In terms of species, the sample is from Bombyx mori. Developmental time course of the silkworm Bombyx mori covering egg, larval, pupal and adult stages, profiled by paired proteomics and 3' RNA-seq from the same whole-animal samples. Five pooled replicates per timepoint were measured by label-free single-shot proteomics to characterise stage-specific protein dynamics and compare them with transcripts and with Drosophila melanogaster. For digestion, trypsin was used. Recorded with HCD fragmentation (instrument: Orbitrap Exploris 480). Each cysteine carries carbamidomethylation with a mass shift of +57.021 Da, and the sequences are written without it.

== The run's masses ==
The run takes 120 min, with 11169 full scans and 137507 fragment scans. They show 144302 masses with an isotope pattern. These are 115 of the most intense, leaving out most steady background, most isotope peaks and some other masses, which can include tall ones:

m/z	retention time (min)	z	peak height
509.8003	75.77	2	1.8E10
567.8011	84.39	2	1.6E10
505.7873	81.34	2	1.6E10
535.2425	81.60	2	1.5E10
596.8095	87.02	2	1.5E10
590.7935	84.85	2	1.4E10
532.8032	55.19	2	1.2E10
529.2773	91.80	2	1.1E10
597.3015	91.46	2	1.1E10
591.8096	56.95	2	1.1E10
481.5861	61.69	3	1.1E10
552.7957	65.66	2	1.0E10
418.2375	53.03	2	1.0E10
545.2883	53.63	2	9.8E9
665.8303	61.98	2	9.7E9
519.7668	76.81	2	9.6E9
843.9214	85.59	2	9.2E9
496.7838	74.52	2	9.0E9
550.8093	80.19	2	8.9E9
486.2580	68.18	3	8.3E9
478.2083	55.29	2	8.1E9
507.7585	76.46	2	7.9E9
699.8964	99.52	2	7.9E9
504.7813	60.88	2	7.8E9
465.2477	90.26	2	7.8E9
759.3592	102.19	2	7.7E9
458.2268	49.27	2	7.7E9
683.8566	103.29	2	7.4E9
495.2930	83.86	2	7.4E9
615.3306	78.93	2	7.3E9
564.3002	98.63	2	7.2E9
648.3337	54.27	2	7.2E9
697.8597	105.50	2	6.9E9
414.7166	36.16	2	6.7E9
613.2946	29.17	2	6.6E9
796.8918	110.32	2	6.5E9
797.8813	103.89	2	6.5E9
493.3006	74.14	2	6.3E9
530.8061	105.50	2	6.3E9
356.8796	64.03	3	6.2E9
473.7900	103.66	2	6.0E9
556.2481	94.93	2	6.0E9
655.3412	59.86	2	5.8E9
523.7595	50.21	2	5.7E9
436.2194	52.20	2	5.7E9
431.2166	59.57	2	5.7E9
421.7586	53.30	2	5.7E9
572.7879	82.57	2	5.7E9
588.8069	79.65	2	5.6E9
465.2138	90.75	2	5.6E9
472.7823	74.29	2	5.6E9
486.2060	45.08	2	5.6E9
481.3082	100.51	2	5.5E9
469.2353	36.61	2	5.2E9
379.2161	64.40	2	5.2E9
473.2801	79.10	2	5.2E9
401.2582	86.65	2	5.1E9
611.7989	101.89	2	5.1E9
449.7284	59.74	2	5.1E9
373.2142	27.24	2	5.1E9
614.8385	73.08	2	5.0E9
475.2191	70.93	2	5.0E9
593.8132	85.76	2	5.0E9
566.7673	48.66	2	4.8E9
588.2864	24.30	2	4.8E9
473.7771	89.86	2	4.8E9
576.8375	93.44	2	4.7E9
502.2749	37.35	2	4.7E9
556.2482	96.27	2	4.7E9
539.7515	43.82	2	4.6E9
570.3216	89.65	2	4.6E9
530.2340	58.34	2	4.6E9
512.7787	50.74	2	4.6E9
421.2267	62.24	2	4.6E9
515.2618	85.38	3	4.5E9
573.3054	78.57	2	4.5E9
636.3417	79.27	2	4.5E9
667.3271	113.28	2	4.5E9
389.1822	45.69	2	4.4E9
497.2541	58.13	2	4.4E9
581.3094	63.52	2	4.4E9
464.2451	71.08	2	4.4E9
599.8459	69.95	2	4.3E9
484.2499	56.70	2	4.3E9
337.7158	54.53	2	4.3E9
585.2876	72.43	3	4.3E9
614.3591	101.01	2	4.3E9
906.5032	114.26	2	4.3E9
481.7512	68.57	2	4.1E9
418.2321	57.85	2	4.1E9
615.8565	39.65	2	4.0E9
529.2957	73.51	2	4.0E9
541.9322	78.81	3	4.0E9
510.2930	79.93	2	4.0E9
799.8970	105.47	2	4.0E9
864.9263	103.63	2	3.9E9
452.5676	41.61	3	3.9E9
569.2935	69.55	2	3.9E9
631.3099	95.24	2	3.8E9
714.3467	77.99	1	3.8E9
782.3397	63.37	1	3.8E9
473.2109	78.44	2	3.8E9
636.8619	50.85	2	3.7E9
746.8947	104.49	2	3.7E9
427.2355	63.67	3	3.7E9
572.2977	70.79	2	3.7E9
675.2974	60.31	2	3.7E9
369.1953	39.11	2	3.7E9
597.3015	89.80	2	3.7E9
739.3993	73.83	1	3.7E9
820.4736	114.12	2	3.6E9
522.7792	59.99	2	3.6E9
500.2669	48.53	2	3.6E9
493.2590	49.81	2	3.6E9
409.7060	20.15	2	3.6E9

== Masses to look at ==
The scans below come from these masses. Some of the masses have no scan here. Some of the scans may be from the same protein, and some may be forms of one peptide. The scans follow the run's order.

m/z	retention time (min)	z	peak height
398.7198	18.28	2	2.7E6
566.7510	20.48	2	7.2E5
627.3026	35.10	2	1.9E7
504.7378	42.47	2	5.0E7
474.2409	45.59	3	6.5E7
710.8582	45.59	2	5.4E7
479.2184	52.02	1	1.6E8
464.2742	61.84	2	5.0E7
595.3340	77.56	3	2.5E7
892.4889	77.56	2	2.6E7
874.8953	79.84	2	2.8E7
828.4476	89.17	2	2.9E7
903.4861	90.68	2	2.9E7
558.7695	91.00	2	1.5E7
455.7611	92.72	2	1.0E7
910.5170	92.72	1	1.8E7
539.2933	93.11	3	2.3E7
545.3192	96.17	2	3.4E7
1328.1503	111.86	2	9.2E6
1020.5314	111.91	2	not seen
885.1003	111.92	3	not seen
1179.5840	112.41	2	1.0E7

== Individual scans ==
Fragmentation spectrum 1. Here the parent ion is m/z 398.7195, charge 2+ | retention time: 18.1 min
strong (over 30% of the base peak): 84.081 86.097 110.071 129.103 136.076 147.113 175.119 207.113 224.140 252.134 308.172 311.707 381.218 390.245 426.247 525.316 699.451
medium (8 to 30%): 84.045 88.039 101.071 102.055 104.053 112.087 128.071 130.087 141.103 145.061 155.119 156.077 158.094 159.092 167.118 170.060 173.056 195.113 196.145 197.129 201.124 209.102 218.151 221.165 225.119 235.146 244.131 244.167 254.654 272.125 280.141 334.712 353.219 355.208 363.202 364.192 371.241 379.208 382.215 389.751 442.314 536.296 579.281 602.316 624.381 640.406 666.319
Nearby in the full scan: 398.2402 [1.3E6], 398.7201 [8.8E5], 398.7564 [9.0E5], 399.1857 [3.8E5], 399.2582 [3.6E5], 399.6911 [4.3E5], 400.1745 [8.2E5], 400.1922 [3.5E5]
Top candidate: DGVVAHAK
Reliability: 0.99
Not ruled out: none
From: 3-hydroxyisobutyrate dehydrogenase (Hibadh, B3GQU6)
Explained peaks: [(147.113, "y1+ +K"), (218.151, "y2+ +A"), (355.208, "y3+ +H"), (426.247, "y4+ +A"), (525.316, "y5+ +V"), (624.381, "y6+ +V"), (173.056, "b2+ +DG"), (272.125, "b3+ +V"), (129.103, "y1-H2O+"), (130.087, "y1-NH3+"), (201.124, "y2-NH3+"), (88.039, "a1+"), (145.061, "a2+"), (244.131, "a3+"), (280.141, "int(AHA)"), (308.172, "int(VAH)"), (379.208, "int(VAHA)"), (84.081, "imm K-NH3"), (110.071, "imm H")]

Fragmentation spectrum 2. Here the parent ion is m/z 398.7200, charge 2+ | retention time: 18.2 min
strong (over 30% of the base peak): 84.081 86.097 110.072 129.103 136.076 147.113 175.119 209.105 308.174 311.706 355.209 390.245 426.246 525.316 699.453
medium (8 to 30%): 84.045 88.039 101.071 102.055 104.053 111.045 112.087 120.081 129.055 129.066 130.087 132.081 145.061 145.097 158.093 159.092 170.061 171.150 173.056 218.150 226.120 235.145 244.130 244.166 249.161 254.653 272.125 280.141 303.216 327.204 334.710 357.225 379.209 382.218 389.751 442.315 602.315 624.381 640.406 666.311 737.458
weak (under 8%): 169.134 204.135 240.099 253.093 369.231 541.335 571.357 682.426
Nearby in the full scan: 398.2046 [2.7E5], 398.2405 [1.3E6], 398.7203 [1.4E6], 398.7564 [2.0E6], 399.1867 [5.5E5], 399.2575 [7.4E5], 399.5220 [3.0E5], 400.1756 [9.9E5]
Same precursor as scan 1 and at about the same time. Recurring here: scan 1's b2+, b3+, y1+, y2+, y3+, y4+, y5+ and y6+.
Top candidate: DGVVAHAK
Reliability: 0.99
Not ruled out: none
From: 3-hydroxyisobutyrate dehydrogenase (Hibadh, B3GQU6)
Explained peaks: [(147.113, "y1+ +K"), (218.150, "y2+ +A"), (355.209, "y3+ +H"), (426.246, "y4+ +A"), (525.316, "y5+ +V"), (624.381, "y6+ +V"), (173.056, "b2+ +DG"), (272.125, "b3+ +V"), (129.103, "y1-H2O+"), (130.087, "y1-NH3+"), (88.039, "a1+"), (145.061, "a2+"), (244.130, "a3+"), (280.141, "int(AHA)"), (308.174, "int(VAH)"), (327.204, "int(GVVA)"), (379.209, "int(VAHA)"), (84.081, "imm K-NH3"), (110.072, "imm H")]

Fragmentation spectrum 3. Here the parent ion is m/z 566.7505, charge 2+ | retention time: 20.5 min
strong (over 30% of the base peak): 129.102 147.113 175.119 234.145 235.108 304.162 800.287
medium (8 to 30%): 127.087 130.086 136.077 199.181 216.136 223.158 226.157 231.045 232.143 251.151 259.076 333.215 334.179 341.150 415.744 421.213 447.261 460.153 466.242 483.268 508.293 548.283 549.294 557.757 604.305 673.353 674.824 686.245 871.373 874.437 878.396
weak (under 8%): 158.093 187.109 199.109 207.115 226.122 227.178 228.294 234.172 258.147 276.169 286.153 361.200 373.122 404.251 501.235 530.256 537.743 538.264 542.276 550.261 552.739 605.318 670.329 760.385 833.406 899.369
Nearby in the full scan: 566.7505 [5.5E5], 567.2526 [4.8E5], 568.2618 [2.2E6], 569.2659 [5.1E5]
Top candidate: unidentified

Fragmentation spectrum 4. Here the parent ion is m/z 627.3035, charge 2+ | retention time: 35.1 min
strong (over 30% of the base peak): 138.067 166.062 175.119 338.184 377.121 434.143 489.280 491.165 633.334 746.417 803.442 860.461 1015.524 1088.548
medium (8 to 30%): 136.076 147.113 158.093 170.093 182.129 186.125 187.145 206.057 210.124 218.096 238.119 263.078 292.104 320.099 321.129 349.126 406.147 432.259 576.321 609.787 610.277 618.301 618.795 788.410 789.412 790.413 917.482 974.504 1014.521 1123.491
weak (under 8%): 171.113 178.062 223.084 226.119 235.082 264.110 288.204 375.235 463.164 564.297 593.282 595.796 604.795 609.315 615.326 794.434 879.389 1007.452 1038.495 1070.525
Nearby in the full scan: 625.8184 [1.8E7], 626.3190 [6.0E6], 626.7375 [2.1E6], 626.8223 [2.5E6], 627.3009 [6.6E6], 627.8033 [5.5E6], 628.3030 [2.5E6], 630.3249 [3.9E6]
Top candidate: unidentified

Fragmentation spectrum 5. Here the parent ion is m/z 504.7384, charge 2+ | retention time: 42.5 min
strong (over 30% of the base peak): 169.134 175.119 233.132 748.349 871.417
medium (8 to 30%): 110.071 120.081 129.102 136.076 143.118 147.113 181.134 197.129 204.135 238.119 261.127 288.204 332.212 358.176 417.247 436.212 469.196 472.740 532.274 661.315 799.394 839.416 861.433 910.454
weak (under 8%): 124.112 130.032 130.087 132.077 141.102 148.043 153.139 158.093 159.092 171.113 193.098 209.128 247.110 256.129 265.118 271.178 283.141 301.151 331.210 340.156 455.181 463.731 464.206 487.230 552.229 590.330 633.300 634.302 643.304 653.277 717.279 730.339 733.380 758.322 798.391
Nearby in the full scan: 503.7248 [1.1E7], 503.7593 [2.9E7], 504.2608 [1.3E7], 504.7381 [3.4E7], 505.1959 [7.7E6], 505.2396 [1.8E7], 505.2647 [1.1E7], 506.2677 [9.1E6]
Top candidate: M[Oxidation]LSEDELR
Reliability: 0.99
Not ruled out: none
From: ADP-ribosylation factor (778456, Q2F6C7)
Explained peaks: [(175.119, "y1+ +R"), (288.204, "y2+ +L"), (417.247, "y3+ +E"), (532.274, "y4+ +D"), (661.315, "y5+ +E"), (748.349, "y6+ +S"), (861.433, "y7+ +L"), (261.127, "b2+ +M[Oxidation]L"), (158.093, "y1-NH3+"), (271.178, "y2-NH3+"), (643.304, "y5-H2O+"), (730.339, "y6-H2O+"), (197.129, "b2-CH4SO+"), (233.132, "a2+"), (472.740, "parent-CH4SO++")]

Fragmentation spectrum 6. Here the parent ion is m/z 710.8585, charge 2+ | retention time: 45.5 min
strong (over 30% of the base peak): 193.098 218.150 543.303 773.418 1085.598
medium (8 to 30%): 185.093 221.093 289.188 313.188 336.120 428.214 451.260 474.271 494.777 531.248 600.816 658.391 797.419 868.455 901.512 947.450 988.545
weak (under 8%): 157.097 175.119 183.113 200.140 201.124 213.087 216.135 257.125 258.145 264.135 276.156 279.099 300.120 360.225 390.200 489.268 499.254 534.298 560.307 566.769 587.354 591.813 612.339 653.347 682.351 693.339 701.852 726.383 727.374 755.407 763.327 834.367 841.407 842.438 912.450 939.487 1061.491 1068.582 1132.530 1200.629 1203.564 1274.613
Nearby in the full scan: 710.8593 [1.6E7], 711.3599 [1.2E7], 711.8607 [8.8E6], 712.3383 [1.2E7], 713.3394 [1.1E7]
Top candidate: GYDPSKDALNAAAK
Reliability: 0.99
Not ruled out: none
From: 3-hydroxyisobutyrate dehydrogenase (Hibadh, B3GQU6)
Explained peaks: [(218.150, "y2+ +AK"), (289.188, "y3+ +A"), (360.225, "y4+ +A"), (474.271, "y5+ +N"), (587.354, "y6+ +L"), (658.391, "y7+ +A"), (773.418, "y8+ +D"), (901.512, "y9+ +K"), (451.260, "y9++"), (988.545, "y10+ +S"), (494.777, "y10++"), (1085.598, "y11+ +P"), (543.303, "y11++"), (1200.629, "y12+ +D"), (600.816, "y12++"), (682.351, "y13++ +Y"), (221.093, "b2+ +GY"), (336.120, "b3+ +D"), (763.327, "b7+"), (834.367, "b8+ +A"), (947.450, "b9+ +L"), (1061.491, "b10+ +N"), (531.248, "b10++"), (1132.530, "b11+ +A"), (566.769, "b11++"), (1203.564, "b12+ +A"), (1274.613, "b13+ +A"), (200.140, "y2-H2O+"), (201.124, "y2-NH3+"), (755.407, "y8-H2O+"), (534.298, "y11-H2O++"), (591.813, "y12-H2O++"), (193.098, "a2+"), (701.852, "parent-H2O++"), (157.097, "int(PS-CO)"), (185.093, "int(PS)"), (213.087, "int(DP)"), (216.135, "int(SK)"), (257.125, "int(NAA)"), (279.099, "int(YD)"), (300.120, "int(DPS)"), (313.188, "int(PSK)"), (428.214, "int(DPSK)"), (499.254, "int(PSKDA)"), (612.339, "int(PSKDAL)")]

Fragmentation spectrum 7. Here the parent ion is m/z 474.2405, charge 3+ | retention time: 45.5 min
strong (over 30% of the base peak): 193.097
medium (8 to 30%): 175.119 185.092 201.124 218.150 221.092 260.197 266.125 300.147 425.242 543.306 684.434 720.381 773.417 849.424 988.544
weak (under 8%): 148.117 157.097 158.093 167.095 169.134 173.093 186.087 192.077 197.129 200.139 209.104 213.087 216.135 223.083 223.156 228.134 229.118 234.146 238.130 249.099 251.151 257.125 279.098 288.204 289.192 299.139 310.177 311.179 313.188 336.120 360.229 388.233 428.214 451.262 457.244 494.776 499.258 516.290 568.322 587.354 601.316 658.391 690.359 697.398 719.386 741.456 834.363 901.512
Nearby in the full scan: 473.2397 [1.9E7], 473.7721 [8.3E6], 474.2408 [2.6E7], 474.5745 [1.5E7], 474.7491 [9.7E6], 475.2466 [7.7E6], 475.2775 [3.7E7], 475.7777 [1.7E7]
Same neutral mass as scan 6, in a different charge state and at about the same time. Shared peaks include scan 6's y6+, y7+, y8+, y9+, y9++, y10+, y10++ and y11++.
Top candidate: GYDPSKDALNAAAK
Reliability: 0.99
Not ruled out: none
From: 3-hydroxyisobutyrate dehydrogenase (Hibadh, B3GQU6)
Explained peaks: [(218.150, "y2+ +AK"), (360.229, "y4+ +AA"), (587.354, "y6+ +LN"), (658.391, "y7+ +A"), (773.417, "y8+ +D"), (901.512, "y9+ +K"), (451.262, "y9++"), (988.544, "y10+ +S"), (494.776, "y10++"), (543.306, "y11++ +P"), (221.092, "b2+ +GY"), (336.120, "b3+ +D"), (834.363, "b8+"), (200.139, "y2-H2O+"), (201.124, "y2-NH3+"), (457.244, "y5-NH3+"), (193.097, "a2+"), (157.097, "int(PS-CO)"), (158.093, "int(NA-CO)"), (185.092, "int(PS)"), (186.087, "int(NA)"), (213.087, "int(DP)"), (216.135, "int(SK)"), (228.134, "int(LN)"), (257.125, "int(NAA)"), (279.098, "int(YD)"), (313.188, "int(PSK)"), (428.214, "int(DPSK)")]
Apparently also in the isolation window: VEGFQVNR/2 at m/z 474.75, with y1+ 175.119, b2+ 229.118, y3+ 388.233, y4+ 516.290, y6+ 720.381, y7+ 849.424

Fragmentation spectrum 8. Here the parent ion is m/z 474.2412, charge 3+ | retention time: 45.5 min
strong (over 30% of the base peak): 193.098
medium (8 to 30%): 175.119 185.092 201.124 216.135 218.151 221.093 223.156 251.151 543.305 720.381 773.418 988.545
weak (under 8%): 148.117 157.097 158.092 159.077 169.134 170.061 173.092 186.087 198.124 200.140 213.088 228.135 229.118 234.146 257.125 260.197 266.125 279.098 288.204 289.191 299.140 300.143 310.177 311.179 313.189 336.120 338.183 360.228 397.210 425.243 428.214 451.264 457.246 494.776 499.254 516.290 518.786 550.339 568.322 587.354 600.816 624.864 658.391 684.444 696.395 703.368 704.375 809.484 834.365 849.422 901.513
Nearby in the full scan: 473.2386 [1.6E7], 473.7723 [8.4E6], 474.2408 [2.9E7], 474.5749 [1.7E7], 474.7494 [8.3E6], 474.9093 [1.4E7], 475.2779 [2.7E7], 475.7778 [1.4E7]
The same neutral mass as scan 6, at another charge and at about the same time. Recurring here: scan 6's y7+, y8+, y9+, y9++, y10+, y10++, y11++ and y12++.
Top candidate: GYDPSKDALNAAAK
Reliability: 0.99
Not ruled out: none
From: 3-hydroxyisobutyrate dehydrogenase (Hibadh, B3GQU6)
Explained peaks: [(218.151, "y2+ +AK"), (289.191, "y3+ +A"), (360.228, "y4+ +A"), (587.354, "y6+ +LN"), (658.391, "y7+ +A"), (773.418, "y8+ +D"), (901.513, "y9+ +K"), (451.264, "y9++"), (988.545, "y10+ +S"), (494.776, "y10++"), (543.305, "y11++ +P"), (600.816, "y12++ +D"), (221.093, "b2+ +GY"), (336.120, "b3+ +D"), (834.365, "b8+"), (200.140, "y2-H2O+"), (201.124, "y2-NH3+"), (457.246, "y5-NH3+"), (193.098, "a2+"), (157.097, "int(PS-CO)"), (158.092, "int(NA-CO)"), (185.092, "int(PS)"), (186.087, "int(NA)"), (198.124, "int(SK-H2O)"), (213.088, "int(DP)"), (216.135, "int(SK)"), (228.135, "int(LN)"), (257.125, "int(NAA)"), (279.098, "int(YD)"), (313.189, "int(PSK)"), (428.214, "int(DPSK)"), (499.254, "int(PSKDA)")]
Apparently also in the isolation window: HLSLVYSK/2 at m/z 473.77, with y2+ 234.146, b2+ 251.151, b3+ 338.183, y3+ 397.210, b5+ 550.339, y6+ 696.395, y7+ 809.484

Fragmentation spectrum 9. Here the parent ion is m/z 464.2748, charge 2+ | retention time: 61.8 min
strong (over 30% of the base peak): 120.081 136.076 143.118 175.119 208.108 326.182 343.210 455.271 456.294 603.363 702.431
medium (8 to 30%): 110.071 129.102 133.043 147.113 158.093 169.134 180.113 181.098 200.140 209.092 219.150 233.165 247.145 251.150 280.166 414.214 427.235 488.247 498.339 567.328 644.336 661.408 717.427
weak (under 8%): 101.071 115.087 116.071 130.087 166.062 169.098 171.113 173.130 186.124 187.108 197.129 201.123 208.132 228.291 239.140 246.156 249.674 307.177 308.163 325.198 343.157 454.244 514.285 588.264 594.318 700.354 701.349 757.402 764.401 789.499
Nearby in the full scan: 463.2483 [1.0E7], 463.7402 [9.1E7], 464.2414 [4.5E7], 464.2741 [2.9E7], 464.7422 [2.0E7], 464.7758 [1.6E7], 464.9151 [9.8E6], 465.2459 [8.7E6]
Top candidate: QPVFIPAR
Reliability: 0.99
Not ruled out: none
From: DUF4789 domain-containing protein (101745936, A0A8R2AJP8)
Explained peaks: [(175.119, "y1+ +R"), (246.156, "y2+ +A"), (343.210, "y3+ +P"), (456.294, "y4+ +I"), (603.363, "y5+ +F"), (702.431, "y6+ +V"), (158.093, "y1-NH3+"), (325.198, "y3-H2O+"), (326.182, "y3-NH3+"), (208.108, "b2-H2O+"), (209.092, "b2-NH3+"), (307.177, "b3-H2O+"), (308.163, "b3-NH3+"), (454.244, "b4-H2O+"), (567.328, "b5-H2O+"), (101.071, "a1+"), (455.271, "parent-H2O++"), (169.098, "int(PA)"), (169.134, "int(PV-CO)"), (197.129, "int(PV)"), (219.150, "int(VF-CO)"), (247.145, "int(VF)"), (120.081, "imm F")]

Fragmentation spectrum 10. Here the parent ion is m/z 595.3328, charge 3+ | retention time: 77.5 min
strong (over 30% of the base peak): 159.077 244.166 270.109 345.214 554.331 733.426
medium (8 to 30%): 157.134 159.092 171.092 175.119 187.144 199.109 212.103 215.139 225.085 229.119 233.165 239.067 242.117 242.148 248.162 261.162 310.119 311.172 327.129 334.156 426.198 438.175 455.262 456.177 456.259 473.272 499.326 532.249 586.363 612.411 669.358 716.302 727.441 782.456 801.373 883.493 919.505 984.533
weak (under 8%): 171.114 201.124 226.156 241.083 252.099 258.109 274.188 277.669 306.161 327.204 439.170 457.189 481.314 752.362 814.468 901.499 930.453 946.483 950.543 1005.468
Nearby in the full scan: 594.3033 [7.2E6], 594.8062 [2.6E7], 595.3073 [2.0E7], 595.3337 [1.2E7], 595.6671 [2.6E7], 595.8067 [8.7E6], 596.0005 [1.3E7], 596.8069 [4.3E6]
Top candidate: KGSLLIDSSTIDPNVPK
Reliability: 0.99
Not ruled out: none
From: 3-hydroxyisobutyrate dehydrogenase (Hibadh, B3GQU6)
Explained peaks: [(244.166, "y2+ +PK"), (554.331, "y5+ +PNV"), (277.669, "y5++"), (669.358, "y6+ +D"), (883.493, "y8+ +TI"), (499.326, "b5+"), (612.411, "b6+ +I"), (727.441, "b7+ +D"), (814.468, "b8+ +S"), (901.499, "b9+ +S"), (226.156, "y2-H2O+"), (481.314, "b5-H2O+"), (984.533, "b10-H2O+"), (311.172, "int(PNV)"), (327.129, "int(DPN)"), (426.198, "int(DPNV)")]

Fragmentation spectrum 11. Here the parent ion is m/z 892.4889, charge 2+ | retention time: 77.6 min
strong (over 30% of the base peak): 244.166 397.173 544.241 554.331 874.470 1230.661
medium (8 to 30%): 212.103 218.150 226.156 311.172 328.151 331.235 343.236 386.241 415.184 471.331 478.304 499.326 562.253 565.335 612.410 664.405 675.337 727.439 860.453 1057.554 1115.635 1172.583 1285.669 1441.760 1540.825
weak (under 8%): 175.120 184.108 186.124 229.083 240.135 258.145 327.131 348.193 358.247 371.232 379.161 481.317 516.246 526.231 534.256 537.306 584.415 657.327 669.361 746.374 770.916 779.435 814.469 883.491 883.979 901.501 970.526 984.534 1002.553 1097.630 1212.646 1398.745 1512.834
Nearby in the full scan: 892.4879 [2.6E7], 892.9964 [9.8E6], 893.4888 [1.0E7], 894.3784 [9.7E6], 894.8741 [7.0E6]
The same neutral mass as scan 10, at another charge and at about the same time. Shared peaks include that scan's b6+, b7+, b8+, b9+, y2+, y5+, y6+ and y8+.
Top candidate: KGSLLIDSSTIDPNVPK
Reliability: 0.90
Not ruled out: none
From: 3-hydroxyisobutyrate dehydrogenase (Hibadh, B3GQU6)
Explained peaks: [(244.166, "y2+ +PK"), (343.236, "y3+ +V"), (554.331, "y5+ +PN"), (669.361, "y6+ +D"), (883.491, "y8+ +TI"), (970.526, "y9+ +S"), (1057.554, "y10+ +S"), (1172.583, "y11+ +D"), (1285.669, "y12+ +I"), (1398.745, "y13+ +L"), (186.124, "b2+ +KG"), (386.241, "b4+ +SL"), (499.326, "b5+ +L"), (612.410, "b6+ +I"), (727.439, "b7+ +D"), (814.469, "b8+ +S"), (901.501, "b9+ +S"), (1002.553, "b10+ +T"), (1115.635, "b11+ +I"), (1230.661, "b12+ +D"), (1441.760, "b14+ +PN"), (1540.825, "b15+ +V"), (770.916, "b15++"), (226.156, "y2-H2O+"), (537.306, "y5-NH3+"), (481.317, "b5-H2O+"), (984.534, "b10-H2O+"), (1097.630, "b11-H2O+"), (1212.646, "b12-H2O+"), (358.247, "a4+"), (471.331, "a5+"), (584.415, "a6+"), (1512.834, "a15+"), (883.979, "parent-NH3++"), (184.108, "int(PN-CO)"), (212.103, "int(PN)"), (240.135, "int(GSL-H2O)"), (258.145, "int(GSL)"), (311.172, "int(PNV)"), (327.131, "int(DPN)"), (371.232, "int(GSLL)")]

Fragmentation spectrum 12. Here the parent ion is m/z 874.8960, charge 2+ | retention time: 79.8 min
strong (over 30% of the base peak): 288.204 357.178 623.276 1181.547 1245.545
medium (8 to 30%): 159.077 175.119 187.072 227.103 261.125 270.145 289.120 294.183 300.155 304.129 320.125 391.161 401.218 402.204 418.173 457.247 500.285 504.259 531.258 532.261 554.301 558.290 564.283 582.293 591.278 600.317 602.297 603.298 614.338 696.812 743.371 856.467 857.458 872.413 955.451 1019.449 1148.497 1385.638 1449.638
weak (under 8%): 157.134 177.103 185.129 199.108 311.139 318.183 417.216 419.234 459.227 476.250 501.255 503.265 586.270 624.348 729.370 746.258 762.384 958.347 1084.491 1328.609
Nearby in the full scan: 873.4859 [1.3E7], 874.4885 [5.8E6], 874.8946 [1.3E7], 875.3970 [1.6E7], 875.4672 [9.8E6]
Top candidate: DAIGFPEM[Oxidation]EENPDLR
Reliability: 0.99
Not ruled out: none
From: DUF4789 domain-containing protein (101745936, A0A8R2AJP8)
Explained peaks: [(175.119, "y1+ +R"), (288.204, "y2+ +L"), (500.285, "y4+ +PD"), (743.371, "y6+ +EN"), (872.413, "y7+ +E"), (1019.449, "y8+ +M[Oxidation]"), (1148.497, "y9+ +E"), (1245.545, "y10+ +P"), (623.276, "y10++"), (696.812, "y11++ +F"), (1449.638, "y12+ +G"), (187.072, "b2+ +DA"), (300.155, "b3+ +I"), (357.178, "b4+ +G"), (955.451, "y8-CH4SO+"), (1084.491, "y9-CH4SO+"), (1181.547, "y10-CH4SO+"), (591.278, "y10-CH4SO++"), (1328.609, "y11-CH4SO+"), (1385.638, "y12-CH4SO+"), (159.077, "a2+"), (318.183, "int(IGF)")]

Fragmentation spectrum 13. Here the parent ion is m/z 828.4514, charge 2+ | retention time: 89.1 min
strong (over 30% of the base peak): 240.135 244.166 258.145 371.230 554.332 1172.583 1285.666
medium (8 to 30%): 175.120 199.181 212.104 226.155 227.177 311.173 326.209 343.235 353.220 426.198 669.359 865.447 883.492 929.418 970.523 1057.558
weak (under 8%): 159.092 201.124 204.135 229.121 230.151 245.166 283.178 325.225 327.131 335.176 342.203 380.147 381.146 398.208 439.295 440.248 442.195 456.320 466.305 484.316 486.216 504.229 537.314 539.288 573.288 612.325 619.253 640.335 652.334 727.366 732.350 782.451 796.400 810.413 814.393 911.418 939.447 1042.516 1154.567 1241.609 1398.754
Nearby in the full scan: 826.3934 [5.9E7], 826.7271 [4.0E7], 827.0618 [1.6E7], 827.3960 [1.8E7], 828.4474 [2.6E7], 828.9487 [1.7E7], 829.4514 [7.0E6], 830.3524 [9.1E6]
Relative to scan 11, the neutral mass is about 128.07 Da lighter. The peaks in common include that scan's y5+, y6+, y8+, y9+, y10+, y11+, y12+ and y13+.
Top candidate: GSLLIDSSTIDPNVPK
Reliability: 0.99
Not ruled out: none
From: 3-hydroxyisobutyrate dehydrogenase (Hibadh, B3GQU6)
Explained peaks: [(244.166, "y2+ +PK"), (343.235, "y3+ +V"), (554.332, "y5+ +PN"), (669.359, "y6+ +D"), (883.492, "y8+ +TI"), (970.523, "y9+ +S"), (1057.558, "y10+ +S"), (1172.583, "y11+ +D"), (1285.666, "y12+ +I"), (1398.754, "y13+ +L"), (258.145, "b3+ +GSL"), (371.230, "b4+ +L"), (484.316, "b5+ +I"), (226.155, "y2-H2O+"), (325.225, "y3-H2O+"), (326.209, "y3-NH3+"), (440.248, "y4-NH3+"), (652.334, "y6-NH3+"), (1154.567, "y11-H2O+"), (240.135, "b3-H2O+"), (353.220, "b4-H2O+"), (466.305, "b5-H2O+"), (230.151, "a3+"), (456.320, "a5+"), (199.181, "int(LL-CO)"), (201.124, "int(SL)"), (212.104, "int(PN)"), (227.177, "int(LL)"), (229.121, "int(ID)"), (311.173, "int(PNV)"), (327.131, "int(DPN)"), (342.203, "int(LID)"), (426.198, "int(DPNV)")]

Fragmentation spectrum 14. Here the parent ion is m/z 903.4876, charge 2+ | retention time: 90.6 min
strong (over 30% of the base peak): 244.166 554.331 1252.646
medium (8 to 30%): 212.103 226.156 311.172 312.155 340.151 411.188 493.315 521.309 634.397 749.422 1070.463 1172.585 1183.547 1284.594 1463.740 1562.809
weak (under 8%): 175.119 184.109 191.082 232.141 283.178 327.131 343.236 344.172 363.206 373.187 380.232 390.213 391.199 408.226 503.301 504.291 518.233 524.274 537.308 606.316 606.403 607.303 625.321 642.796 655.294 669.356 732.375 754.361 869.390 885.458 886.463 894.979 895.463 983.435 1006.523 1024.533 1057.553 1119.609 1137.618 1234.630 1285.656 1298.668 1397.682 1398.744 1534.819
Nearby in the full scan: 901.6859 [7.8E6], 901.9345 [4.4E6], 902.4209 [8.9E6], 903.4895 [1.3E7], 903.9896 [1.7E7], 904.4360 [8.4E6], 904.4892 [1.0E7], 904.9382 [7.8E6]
Top candidate: no reliable match

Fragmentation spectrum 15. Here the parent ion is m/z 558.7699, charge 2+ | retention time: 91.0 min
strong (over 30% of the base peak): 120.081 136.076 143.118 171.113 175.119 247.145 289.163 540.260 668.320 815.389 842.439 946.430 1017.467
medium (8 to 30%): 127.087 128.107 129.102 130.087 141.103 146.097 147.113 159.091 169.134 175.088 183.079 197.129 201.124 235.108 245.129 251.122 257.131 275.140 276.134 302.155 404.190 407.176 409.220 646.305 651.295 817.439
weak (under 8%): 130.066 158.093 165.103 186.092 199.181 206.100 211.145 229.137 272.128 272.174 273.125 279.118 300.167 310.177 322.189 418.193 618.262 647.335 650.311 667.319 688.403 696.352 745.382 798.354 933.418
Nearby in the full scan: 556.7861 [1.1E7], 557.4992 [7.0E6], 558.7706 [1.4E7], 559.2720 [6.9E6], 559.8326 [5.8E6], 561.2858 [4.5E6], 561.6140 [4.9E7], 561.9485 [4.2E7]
Top candidate: VAMFQMSFR
Reliability: 0.99
Not ruled out: none
From: Neurotransmitter-gated ion-channel ligand-binding domain-containing protein (A0A8R1WH87)
Explained peaks: [(175.119, "y1+ +R"), (322.189, "y2+ +F"), (409.220, "y3+ +S"), (540.260, "y4+ +M"), (668.320, "y5+ +Q"), (815.389, "y6+ +F"), (946.430, "y7+ +M"), (1017.467, "y8+ +A"), (171.113, "b2+ +VA"), (302.155, "b3+ +M"), (158.093, "y1-NH3+"), (650.311, "y5-H2O+"), (651.295, "y5-NH3+"), (143.118, "a2+"), (235.108, "int(SF)"), (251.122, "int(MF-CO)"), (276.134, "int(FQ)"), (279.118, "int(MF)"), (407.176, "int(MFQ)"), (120.081, "imm F")]

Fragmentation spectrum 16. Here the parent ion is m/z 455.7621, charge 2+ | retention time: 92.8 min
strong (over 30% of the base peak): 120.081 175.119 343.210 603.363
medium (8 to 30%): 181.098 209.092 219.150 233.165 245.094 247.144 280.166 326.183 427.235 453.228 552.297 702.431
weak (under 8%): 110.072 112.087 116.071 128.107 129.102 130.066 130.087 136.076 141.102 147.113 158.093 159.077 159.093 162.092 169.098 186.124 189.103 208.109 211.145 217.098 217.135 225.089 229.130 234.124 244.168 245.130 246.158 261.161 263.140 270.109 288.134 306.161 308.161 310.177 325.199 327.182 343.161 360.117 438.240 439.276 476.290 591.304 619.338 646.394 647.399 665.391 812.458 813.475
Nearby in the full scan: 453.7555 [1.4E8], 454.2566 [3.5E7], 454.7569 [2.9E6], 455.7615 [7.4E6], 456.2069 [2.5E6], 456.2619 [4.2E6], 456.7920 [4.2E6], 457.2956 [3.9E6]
Against scan 9, the neutral mass is about 17.03 Da lighter. Shared peaks include scan 9's y1+, y2+, y3+, y5+ and y6+.
Top candidate: [Gln->pyro-Glu]-QPVFIPAR
Reliability: 0.98
Not ruled out: none
From: DUF4789 domain-containing protein (101745936, A0A8R2AJP8)
Explained peaks: [(175.119, "y1+ +R"), (246.158, "y2+ +A"), (343.210, "y3+ +P"), (603.363, "y5+ +FI"), (702.431, "y6+ +V"), (209.092, "b2+ +[Gln->pyro-Glu]-QP"), (308.161, "b3+ +V"), (158.093, "y1-NH3+"), (229.130, "y2-NH3+"), (325.199, "y3-H2O+"), (326.183, "y3-NH3+"), (181.098, "a2+"), (280.166, "a3+"), (141.102, "int(PA-CO)"), (169.098, "int(PA)"), (211.145, "int(IP)"), (219.150, "int(VF-CO)"), (233.165, "int(FI-CO)"), (247.144, "int(VF)"), (261.161, "int(FI)"), (112.087, "imm R-NH3"), (120.081, "imm F")]

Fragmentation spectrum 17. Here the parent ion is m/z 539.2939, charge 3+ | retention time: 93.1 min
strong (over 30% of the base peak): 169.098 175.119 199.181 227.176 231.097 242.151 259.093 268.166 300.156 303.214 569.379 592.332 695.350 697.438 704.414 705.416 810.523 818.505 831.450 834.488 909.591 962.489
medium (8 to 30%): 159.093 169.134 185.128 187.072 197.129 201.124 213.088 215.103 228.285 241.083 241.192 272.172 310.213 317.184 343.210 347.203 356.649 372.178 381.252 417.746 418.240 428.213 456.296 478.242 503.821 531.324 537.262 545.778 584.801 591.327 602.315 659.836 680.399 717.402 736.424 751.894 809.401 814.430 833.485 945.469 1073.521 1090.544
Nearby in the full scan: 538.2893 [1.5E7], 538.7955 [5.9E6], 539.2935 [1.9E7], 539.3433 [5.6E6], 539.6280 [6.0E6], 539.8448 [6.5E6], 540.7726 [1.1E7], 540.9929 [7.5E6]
Top candidate: ILADLQMNWIDKR
Reliability: 0.99
Not ruled out: none
From: Neurotransmitter-gated ion-channel ligand-binding domain-containing protein (A0A8R1WH87)
Explained peaks: [(175.119, "y1+ +R"), (303.214, "y2+ +K"), (418.240, "y3+ +D"), (531.324, "y4+ +I"), (717.402, "y5+ +W"), (831.450, "y6+ +N"), (962.489, "y7+ +M"), (1090.544, "y8+ +Q"), (545.778, "y8++"), (602.315, "y9++ +L"), (659.836, "y10++ +D"), (695.350, "y11++ +A"), (751.894, "y12++ +L"), (227.176, "b2+ +IL"), (814.430, "y6-NH3+"), (945.469, "y7-NH3+"), (1073.521, "y8-NH3+"), (537.262, "y8-NH3++"), (199.181, "a2+"), (300.156, "int(LAD)"), (428.213, "int(ADLQ)"), (159.093, "imm W")]
Apparently also in the isolation window: APVLQLLAPR/2 at m/z 539.34, with b2+ 169.098, b3+ 268.166, y2+ 272.172, y3+ 343.210, b4+ 381.252, y4+ 456.296, y5+ 569.379, y6+ 697.438, y7+ 810.523, y8+ 909.591

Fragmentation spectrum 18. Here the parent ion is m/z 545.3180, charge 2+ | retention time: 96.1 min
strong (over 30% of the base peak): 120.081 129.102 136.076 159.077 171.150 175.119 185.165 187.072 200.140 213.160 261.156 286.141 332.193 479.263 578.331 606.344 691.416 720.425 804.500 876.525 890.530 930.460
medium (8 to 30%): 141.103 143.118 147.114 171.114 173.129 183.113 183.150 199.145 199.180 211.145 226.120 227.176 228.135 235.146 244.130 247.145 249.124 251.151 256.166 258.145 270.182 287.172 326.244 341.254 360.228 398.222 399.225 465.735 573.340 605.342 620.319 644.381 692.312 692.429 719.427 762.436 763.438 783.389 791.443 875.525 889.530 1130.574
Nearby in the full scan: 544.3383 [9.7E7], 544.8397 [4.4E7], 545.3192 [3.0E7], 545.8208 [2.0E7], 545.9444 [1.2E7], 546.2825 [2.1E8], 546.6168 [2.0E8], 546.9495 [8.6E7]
Top candidate: DAVILVFANK
Reliability: 0.99
Not ruled out: none
From: a variant or close relative of ADP-ribosylation factor (778456, Q2F6C7)
Explained peaks: [(147.114, "y1+ +K"), (261.156, "y2+ +N"), (332.193, "y3+ +A"), (479.263, "y4+ +F"), (578.331, "y5+ +V"), (691.416, "y6+ +L"), (804.500, "y7+ +I"), (187.072, "b2+ +DA"), (286.141, "b3+ +V"), (399.225, "b4+ +I"), (129.102, "y1-H2O+"), (244.130, "y2-NH3+"), (159.077, "a2+"), (258.145, "a3+"), (326.244, "int(VIL)"), (360.228, "int(LVF)"), (120.081, "imm F")]

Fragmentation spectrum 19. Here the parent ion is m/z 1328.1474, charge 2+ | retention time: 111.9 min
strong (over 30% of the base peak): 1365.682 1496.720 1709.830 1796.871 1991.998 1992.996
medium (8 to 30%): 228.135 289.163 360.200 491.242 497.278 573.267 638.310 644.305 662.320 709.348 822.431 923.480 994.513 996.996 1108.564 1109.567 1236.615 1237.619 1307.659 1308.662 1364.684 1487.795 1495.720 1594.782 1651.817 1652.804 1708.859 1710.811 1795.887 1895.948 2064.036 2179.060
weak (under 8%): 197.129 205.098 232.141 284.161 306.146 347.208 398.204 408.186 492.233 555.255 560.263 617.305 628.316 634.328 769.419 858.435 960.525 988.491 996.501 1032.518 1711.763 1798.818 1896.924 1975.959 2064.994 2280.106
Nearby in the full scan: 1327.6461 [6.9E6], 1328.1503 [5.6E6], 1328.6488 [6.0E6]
Top candidate: GLGFTDAPVSGGVMGAQNATLAFMAGGR picked at isotope +2
Reliability: 0.98
Not ruled out: none
From: 3-hydroxyisobutyrate dehydrogenase (Hibadh, B3GQU6)
Explained peaks: [(232.141, "y2+ +GR"), (289.163, "y3+ +G"), (360.200, "y4+ +A"), (491.242, "y5+ +M"), (638.310, "y6+ +F"), (709.348, "y7+ +A"), (822.431, "y8+ +L"), (923.480, "y9+ +T"), (994.513, "y10+ +A"), (1108.564, "y11+ +N"), (1236.615, "y12+ +Q"), (1307.659, "y13+ +A"), (1364.684, "y14+ +G"), (1495.720, "y15+ +M"), (1594.782, "y16+ +V"), (1651.817, "y17+ +G"), (1708.859, "y18+ +G"), (1795.887, "y19+ +S"), (1991.998, "y21+ +PV"), (996.501, "y21++"), (228.135, "b3+ +GLG"), (662.320, "b7+"), (858.435, "b9+ +PV"), (573.267, "b6-H2O+"), (644.305, "b7-H2O+"), (197.129, "int(PV)"), (205.098, "int(GF)"), (284.161, "int(PVS)"), (306.146, "int(GFT)"), (398.204, "int(PVSGG)"), (497.278, "int(PVSGGV)"), (996.996, "y21++ M+1"), (1109.567, "y11+ M+1"), (1237.619, "y12+ M+1"), (1308.662, "y13+ M+1"), (1365.682, "y14+ M+1"), (1496.720, "y15+ M+1"), (1992.996, "y21+ M+1")]

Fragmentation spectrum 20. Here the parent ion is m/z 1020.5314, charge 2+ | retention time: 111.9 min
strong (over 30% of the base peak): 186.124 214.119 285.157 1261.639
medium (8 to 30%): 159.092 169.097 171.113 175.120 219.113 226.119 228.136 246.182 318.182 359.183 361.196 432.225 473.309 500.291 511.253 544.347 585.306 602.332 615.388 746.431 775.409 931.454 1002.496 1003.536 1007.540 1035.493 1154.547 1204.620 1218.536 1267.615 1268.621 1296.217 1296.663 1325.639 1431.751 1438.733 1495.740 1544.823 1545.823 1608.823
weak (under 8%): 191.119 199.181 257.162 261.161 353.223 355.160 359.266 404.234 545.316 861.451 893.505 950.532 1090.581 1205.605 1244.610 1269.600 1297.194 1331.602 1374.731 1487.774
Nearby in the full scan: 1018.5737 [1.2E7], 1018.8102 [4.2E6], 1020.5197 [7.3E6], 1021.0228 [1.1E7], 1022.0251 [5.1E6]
Top candidate: NVAFLGLGNM[Oxidation]GGFMAANLVK
Reliability: 0.90
Not ruled out: none
From: 3-hydroxyisobutyrate dehydrogenase (Hibadh, B3GQU6)
Explained peaks: [(246.182, "y2+ +VK"), (359.266, "y3+ +L"), (473.309, "y4+ +N"), (544.347, "y5+ +A"), (615.388, "y6+ +A"), (746.431, "y7+ +M"), (893.505, "y8+ +F"), (1007.540, "y10+ +GG"), (1268.621, "y12+ +NM[Oxidation]"), (1325.639, "y13+ +G"), (1438.733, "y14+ +L"), (1495.740, "y15+ +G"), (1608.823, "y16+ +L"), (214.119, "b2+ +NV"), (285.157, "b3+ +A"), (432.225, "b4+ +F"), (545.316, "b5+ +L"), (602.332, "b6+ +G"), (1090.581, "y11-CH4SO+"), (1204.620, "y12-CH4SO+"), (1261.639, "y13-CH4SO+"), (1374.731, "y14-CH4SO+"), (1431.751, "y15-CH4SO+"), (1544.823, "y16-CH4SO+"), (585.306, "b6-NH3+"), (186.124, "a2+"), (257.162, "a3+"), (404.234, "a4+"), (171.113, "int(VA)"), (191.119, "int(AF-CO)"), (219.113, "int(AF)"), (228.136, "int(NL)"), (261.161, "int(FL)"), (318.182, "int(VAF)"), (1545.823, "y16-CH4SO+ M+1")]

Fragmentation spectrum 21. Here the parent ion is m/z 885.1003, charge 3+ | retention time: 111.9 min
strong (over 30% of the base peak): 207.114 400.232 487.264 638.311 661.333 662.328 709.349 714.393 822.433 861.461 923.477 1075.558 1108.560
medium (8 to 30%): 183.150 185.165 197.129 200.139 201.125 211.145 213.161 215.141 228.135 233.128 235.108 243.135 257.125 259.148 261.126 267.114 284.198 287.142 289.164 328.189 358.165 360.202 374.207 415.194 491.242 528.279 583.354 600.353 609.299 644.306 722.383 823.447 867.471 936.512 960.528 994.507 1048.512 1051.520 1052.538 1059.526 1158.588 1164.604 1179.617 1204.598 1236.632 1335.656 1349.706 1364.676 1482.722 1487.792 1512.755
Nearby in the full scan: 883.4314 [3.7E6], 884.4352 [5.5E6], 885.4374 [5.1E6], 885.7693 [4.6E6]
Top candidate: GLGFTDAPVSGGVMGAQNATLAFMAGGR
Reliability: 0.99
Not ruled out: none
From: 3-hydroxyisobutyrate dehydrogenase (Hibadh, B3GQU6)
Explained peaks: [(289.164, "y3+ +GGR"), (360.202, "y4+ +A"), (491.242, "y5+ +M"), (638.311, "y6+ +F"), (709.349, "y7+ +A"), (822.433, "y8+ +L"), (923.477, "y9+ +T"), (994.507, "y10+ +A"), (1108.560, "y11+ +N"), (1236.632, "y12+ +Q"), (1364.676, "y14+ +GA"), (228.135, "b3+ +GLG"), (662.328, "b7+"), (1059.526, "b12+"), (1158.588, "b13+ +V"), (1204.598, "y25-H2O++"), (644.306, "b7-H2O+"), (200.139, "a3+"), (257.125, "int(GAQ)"), (415.194, "int(QNAT)")]

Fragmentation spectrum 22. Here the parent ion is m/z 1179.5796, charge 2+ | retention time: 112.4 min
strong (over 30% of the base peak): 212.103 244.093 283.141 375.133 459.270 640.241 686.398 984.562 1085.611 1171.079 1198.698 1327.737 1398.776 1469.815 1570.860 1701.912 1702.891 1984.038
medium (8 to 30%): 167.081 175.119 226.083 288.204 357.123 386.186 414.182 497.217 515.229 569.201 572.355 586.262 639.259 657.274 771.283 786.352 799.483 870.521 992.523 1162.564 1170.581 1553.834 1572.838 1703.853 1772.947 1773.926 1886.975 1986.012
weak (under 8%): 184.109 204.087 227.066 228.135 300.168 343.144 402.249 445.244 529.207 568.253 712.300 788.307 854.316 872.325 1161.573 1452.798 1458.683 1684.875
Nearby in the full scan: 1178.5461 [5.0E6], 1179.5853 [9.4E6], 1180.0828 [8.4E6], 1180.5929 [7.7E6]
Top candidate: QDMPNAMTAAELTNALNLGNLR
Reliability: 0.99
Not ruled out: none
From: a variant or close relative of ADP-ribosylation factor (778456, Q2F6C7)
Explained peaks: [(175.119, "y1+ +R"), (288.204, "y2+ +L"), (402.249, "y3+ +N"), (459.270, "y4+ +G"), (572.355, "y5+ +L"), (686.398, "y6+ +N"), (799.483, "y7+ +L"), (870.521, "y8+ +A"), (984.562, "y9+ +N"), (1085.611, "y10+ +T"), (1198.698, "y11+ +L"), (1327.737, "y12+ +E"), (1398.776, "y13+ +A"), (1469.815, "y14+ +A"), (1570.860, "y15+ +T"), (1701.912, "y16+ +M"), (1772.947, "y17+ +A"), (1886.975, "y18+ +N"), (1984.038, "y19+ +P"), (992.523, "y19++"), (244.093, "b2+ +QD"), (375.133, "b3+ +M"), (657.274, "b6+ +PNA"), (788.307, "b7+ +M"), (1452.798, "y14-NH3+"), (1553.834, "y15-NH3+"), (1684.875, "y16-NH3+"), (226.083, "b2-H2O+"), (227.066, "b2-NH3+"), (357.123, "b3-H2O+"), (569.201, "b5-NH3+"), (639.259, "b6-H2O+"), (640.241, "b6-NH3+"), (771.283, "b7-NH3+"), (872.325, "b8-NH3+"), (1170.581, "parent-H2O++"), (1171.079, "parent-NH3++"), (184.109, "int(PN-CO)"), (212.103, "int(PN)"), (228.135, "int(LN)"), (283.141, "int(PNA)"), (343.144, "int(MPN)"), (414.182, "int(MPNA)"), (515.229, "int(PNAMT)")]

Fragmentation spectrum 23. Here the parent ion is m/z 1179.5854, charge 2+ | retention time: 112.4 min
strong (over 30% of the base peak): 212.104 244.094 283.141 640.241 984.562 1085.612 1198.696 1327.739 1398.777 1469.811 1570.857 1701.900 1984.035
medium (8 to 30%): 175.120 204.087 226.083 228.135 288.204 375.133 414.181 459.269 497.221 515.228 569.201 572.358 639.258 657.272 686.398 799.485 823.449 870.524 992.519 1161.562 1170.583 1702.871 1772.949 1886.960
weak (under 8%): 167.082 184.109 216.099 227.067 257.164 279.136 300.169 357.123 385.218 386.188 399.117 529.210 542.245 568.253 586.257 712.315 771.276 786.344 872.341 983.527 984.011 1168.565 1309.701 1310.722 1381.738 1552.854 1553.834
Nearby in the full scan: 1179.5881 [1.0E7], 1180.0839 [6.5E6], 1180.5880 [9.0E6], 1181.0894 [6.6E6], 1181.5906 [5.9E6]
Same precursor as scan 22 and at about the same time. Recurring here: that scan's y12+, y13+, y14+, y15+, y16+, y17+, y19+ and y19++.
Top candidate: QDMPNAMTAAELTNALNLGNLR
Reliability: 0.99
Not ruled out: none
From: a variant or close relative of ADP-ribosylation factor (778456, Q2F6C7)
Explained peaks: [(175.120, "y1+ +R"), (288.204, "y2+ +L"), (459.269, "y4+ +GN"), (572.358, "y5+ +L"), (686.398, "y6+ +N"), (799.485, "y7+ +L"), (870.524, "y8+ +A"), (984.562, "y9+ +N"), (1085.612, "y10+ +T"), (1198.696, "y11+ +L"), (1327.739, "y12+ +E"), (1398.777, "y13+ +A"), (1469.811, "y14+ +A"), (1570.857, "y15+ +T"), (1701.900, "y16+ +M"), (1772.949, "y17+ +A"), (1984.035, "y19+ +PN"), (992.519, "y19++"), (244.094, "b2+ +QD"), (375.133, "b3+ +M"), (657.272, "b6+ +PNA"), (385.218, "y3-NH3+"), (1310.722, "y12-NH3+"), (1381.738, "y13-NH3+"), (1552.854, "y15-H2O+"), (1553.834, "y15-NH3+"), (984.011, "y19-NH3++"), (226.083, "b2-H2O+"), (227.067, "b2-NH3+"), (357.123, "b3-H2O+"), (569.201, "b5-NH3+"), (639.258, "b6-H2O+"), (640.241, "b6-NH3+"), (771.276, "b7-NH3+"), (216.099, "a2+"), (1170.583, "parent-H2O++"), (184.109, "int(PN-CO)"), (212.104, "int(PN)"), (228.135, "int(LN)"), (283.141, "int(PNA)"), (414.181, "int(MPNA)"), (515.228, "int(PNAMT)")]

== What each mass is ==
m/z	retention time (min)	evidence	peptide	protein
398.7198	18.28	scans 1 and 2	DGVVAHAK	Hibadh
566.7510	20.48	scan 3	unlabelled	-
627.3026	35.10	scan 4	unlabelled	-
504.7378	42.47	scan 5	M[Oxidation]LSEDELR	ADP-ribosylation factor (Q2F6C7)
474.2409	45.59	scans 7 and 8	GYDPSKDALNAAAK	Hibadh
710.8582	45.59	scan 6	GYDPSKDALNAAAK	Hibadh
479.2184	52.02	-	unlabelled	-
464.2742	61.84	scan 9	QPVFIPAR	DUF4789 domain-containing protein (A0A8R2AJP8)
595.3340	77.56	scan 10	KGSLLIDSSTIDPNVPK	Hibadh
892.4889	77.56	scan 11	KGSLLIDSSTIDPNVPK	Hibadh
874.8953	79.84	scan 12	DAIGFPEM[Oxidation]EENPDLR	DUF4789 domain-containing protein (A0A8R2AJP8)
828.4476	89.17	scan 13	GSLLIDSSTIDPNVPK	Hibadh
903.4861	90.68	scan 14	unlabelled	-
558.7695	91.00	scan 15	VAMFQMSFR	Neurotransmitter-gated ion-channel ligand-binding domain-containing protein (A0A8R1WH87)
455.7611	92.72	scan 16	[Gln->pyro-Glu]-QPVFIPAR	DUF4789 domain-containing protein (A0A8R2AJP8)
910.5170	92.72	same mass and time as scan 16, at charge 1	[Gln->pyro-Glu]-QPVFIPAR	DUF4789 domain-containing protein (A0A8R2AJP8)
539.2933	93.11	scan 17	ILADLQMNWIDKR	Neurotransmitter-gated ion-channel ligand-binding domain-containing protein (A0A8R1WH87)
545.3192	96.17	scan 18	DAVILVFANK	a variant or close relative of ADP-ribosylation factor (Q2F6C7)
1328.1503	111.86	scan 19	GLGFTDAPVSGGVMGAQNATLAFMAGGR picked at isotope +2	Hibadh
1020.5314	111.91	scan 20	NVAFLGLGNM[Oxidation]GGFMAANLVK	Hibadh
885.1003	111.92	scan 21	GLGFTDAPVSGGVMGAQNATLAFMAGGR	Hibadh
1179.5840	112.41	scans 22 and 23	QDMPNAMTAAELTNALNLGNLR	a variant or close relative of ADP-ribosylation factor (Q2F6C7)

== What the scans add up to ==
- Scans 1, 2, 6, 7, 8, 10, 11, 13, 19, 20 and 21: 6 peptides of 3-hydroxyisobutyrate dehydrogenase (Hibadh, B3GQU6). These scans cover residues 27-46, 53-66, 103-127 and 137-164 of its 322 residues.
- Scans 5, 18, 22 and 23: 3 peptides of ADP-ribosylation factor (778456, Q2F6C7) or of its close relatives.
- Scans 9, 12 and 16: 2 peptides of DUF4789 domain-containing protein (101745936, A0A8R2AJP8). These scans cover residues 25-39 and 45-52 of its 192 residues.
- Scans 15 and 17: 2 peptides of Neurotransmitter-gated ion-channel ligand-binding domain-containing protein (A0A8R1WH87). These scans cover residues 72-84 and 212-220 of its 373 residues.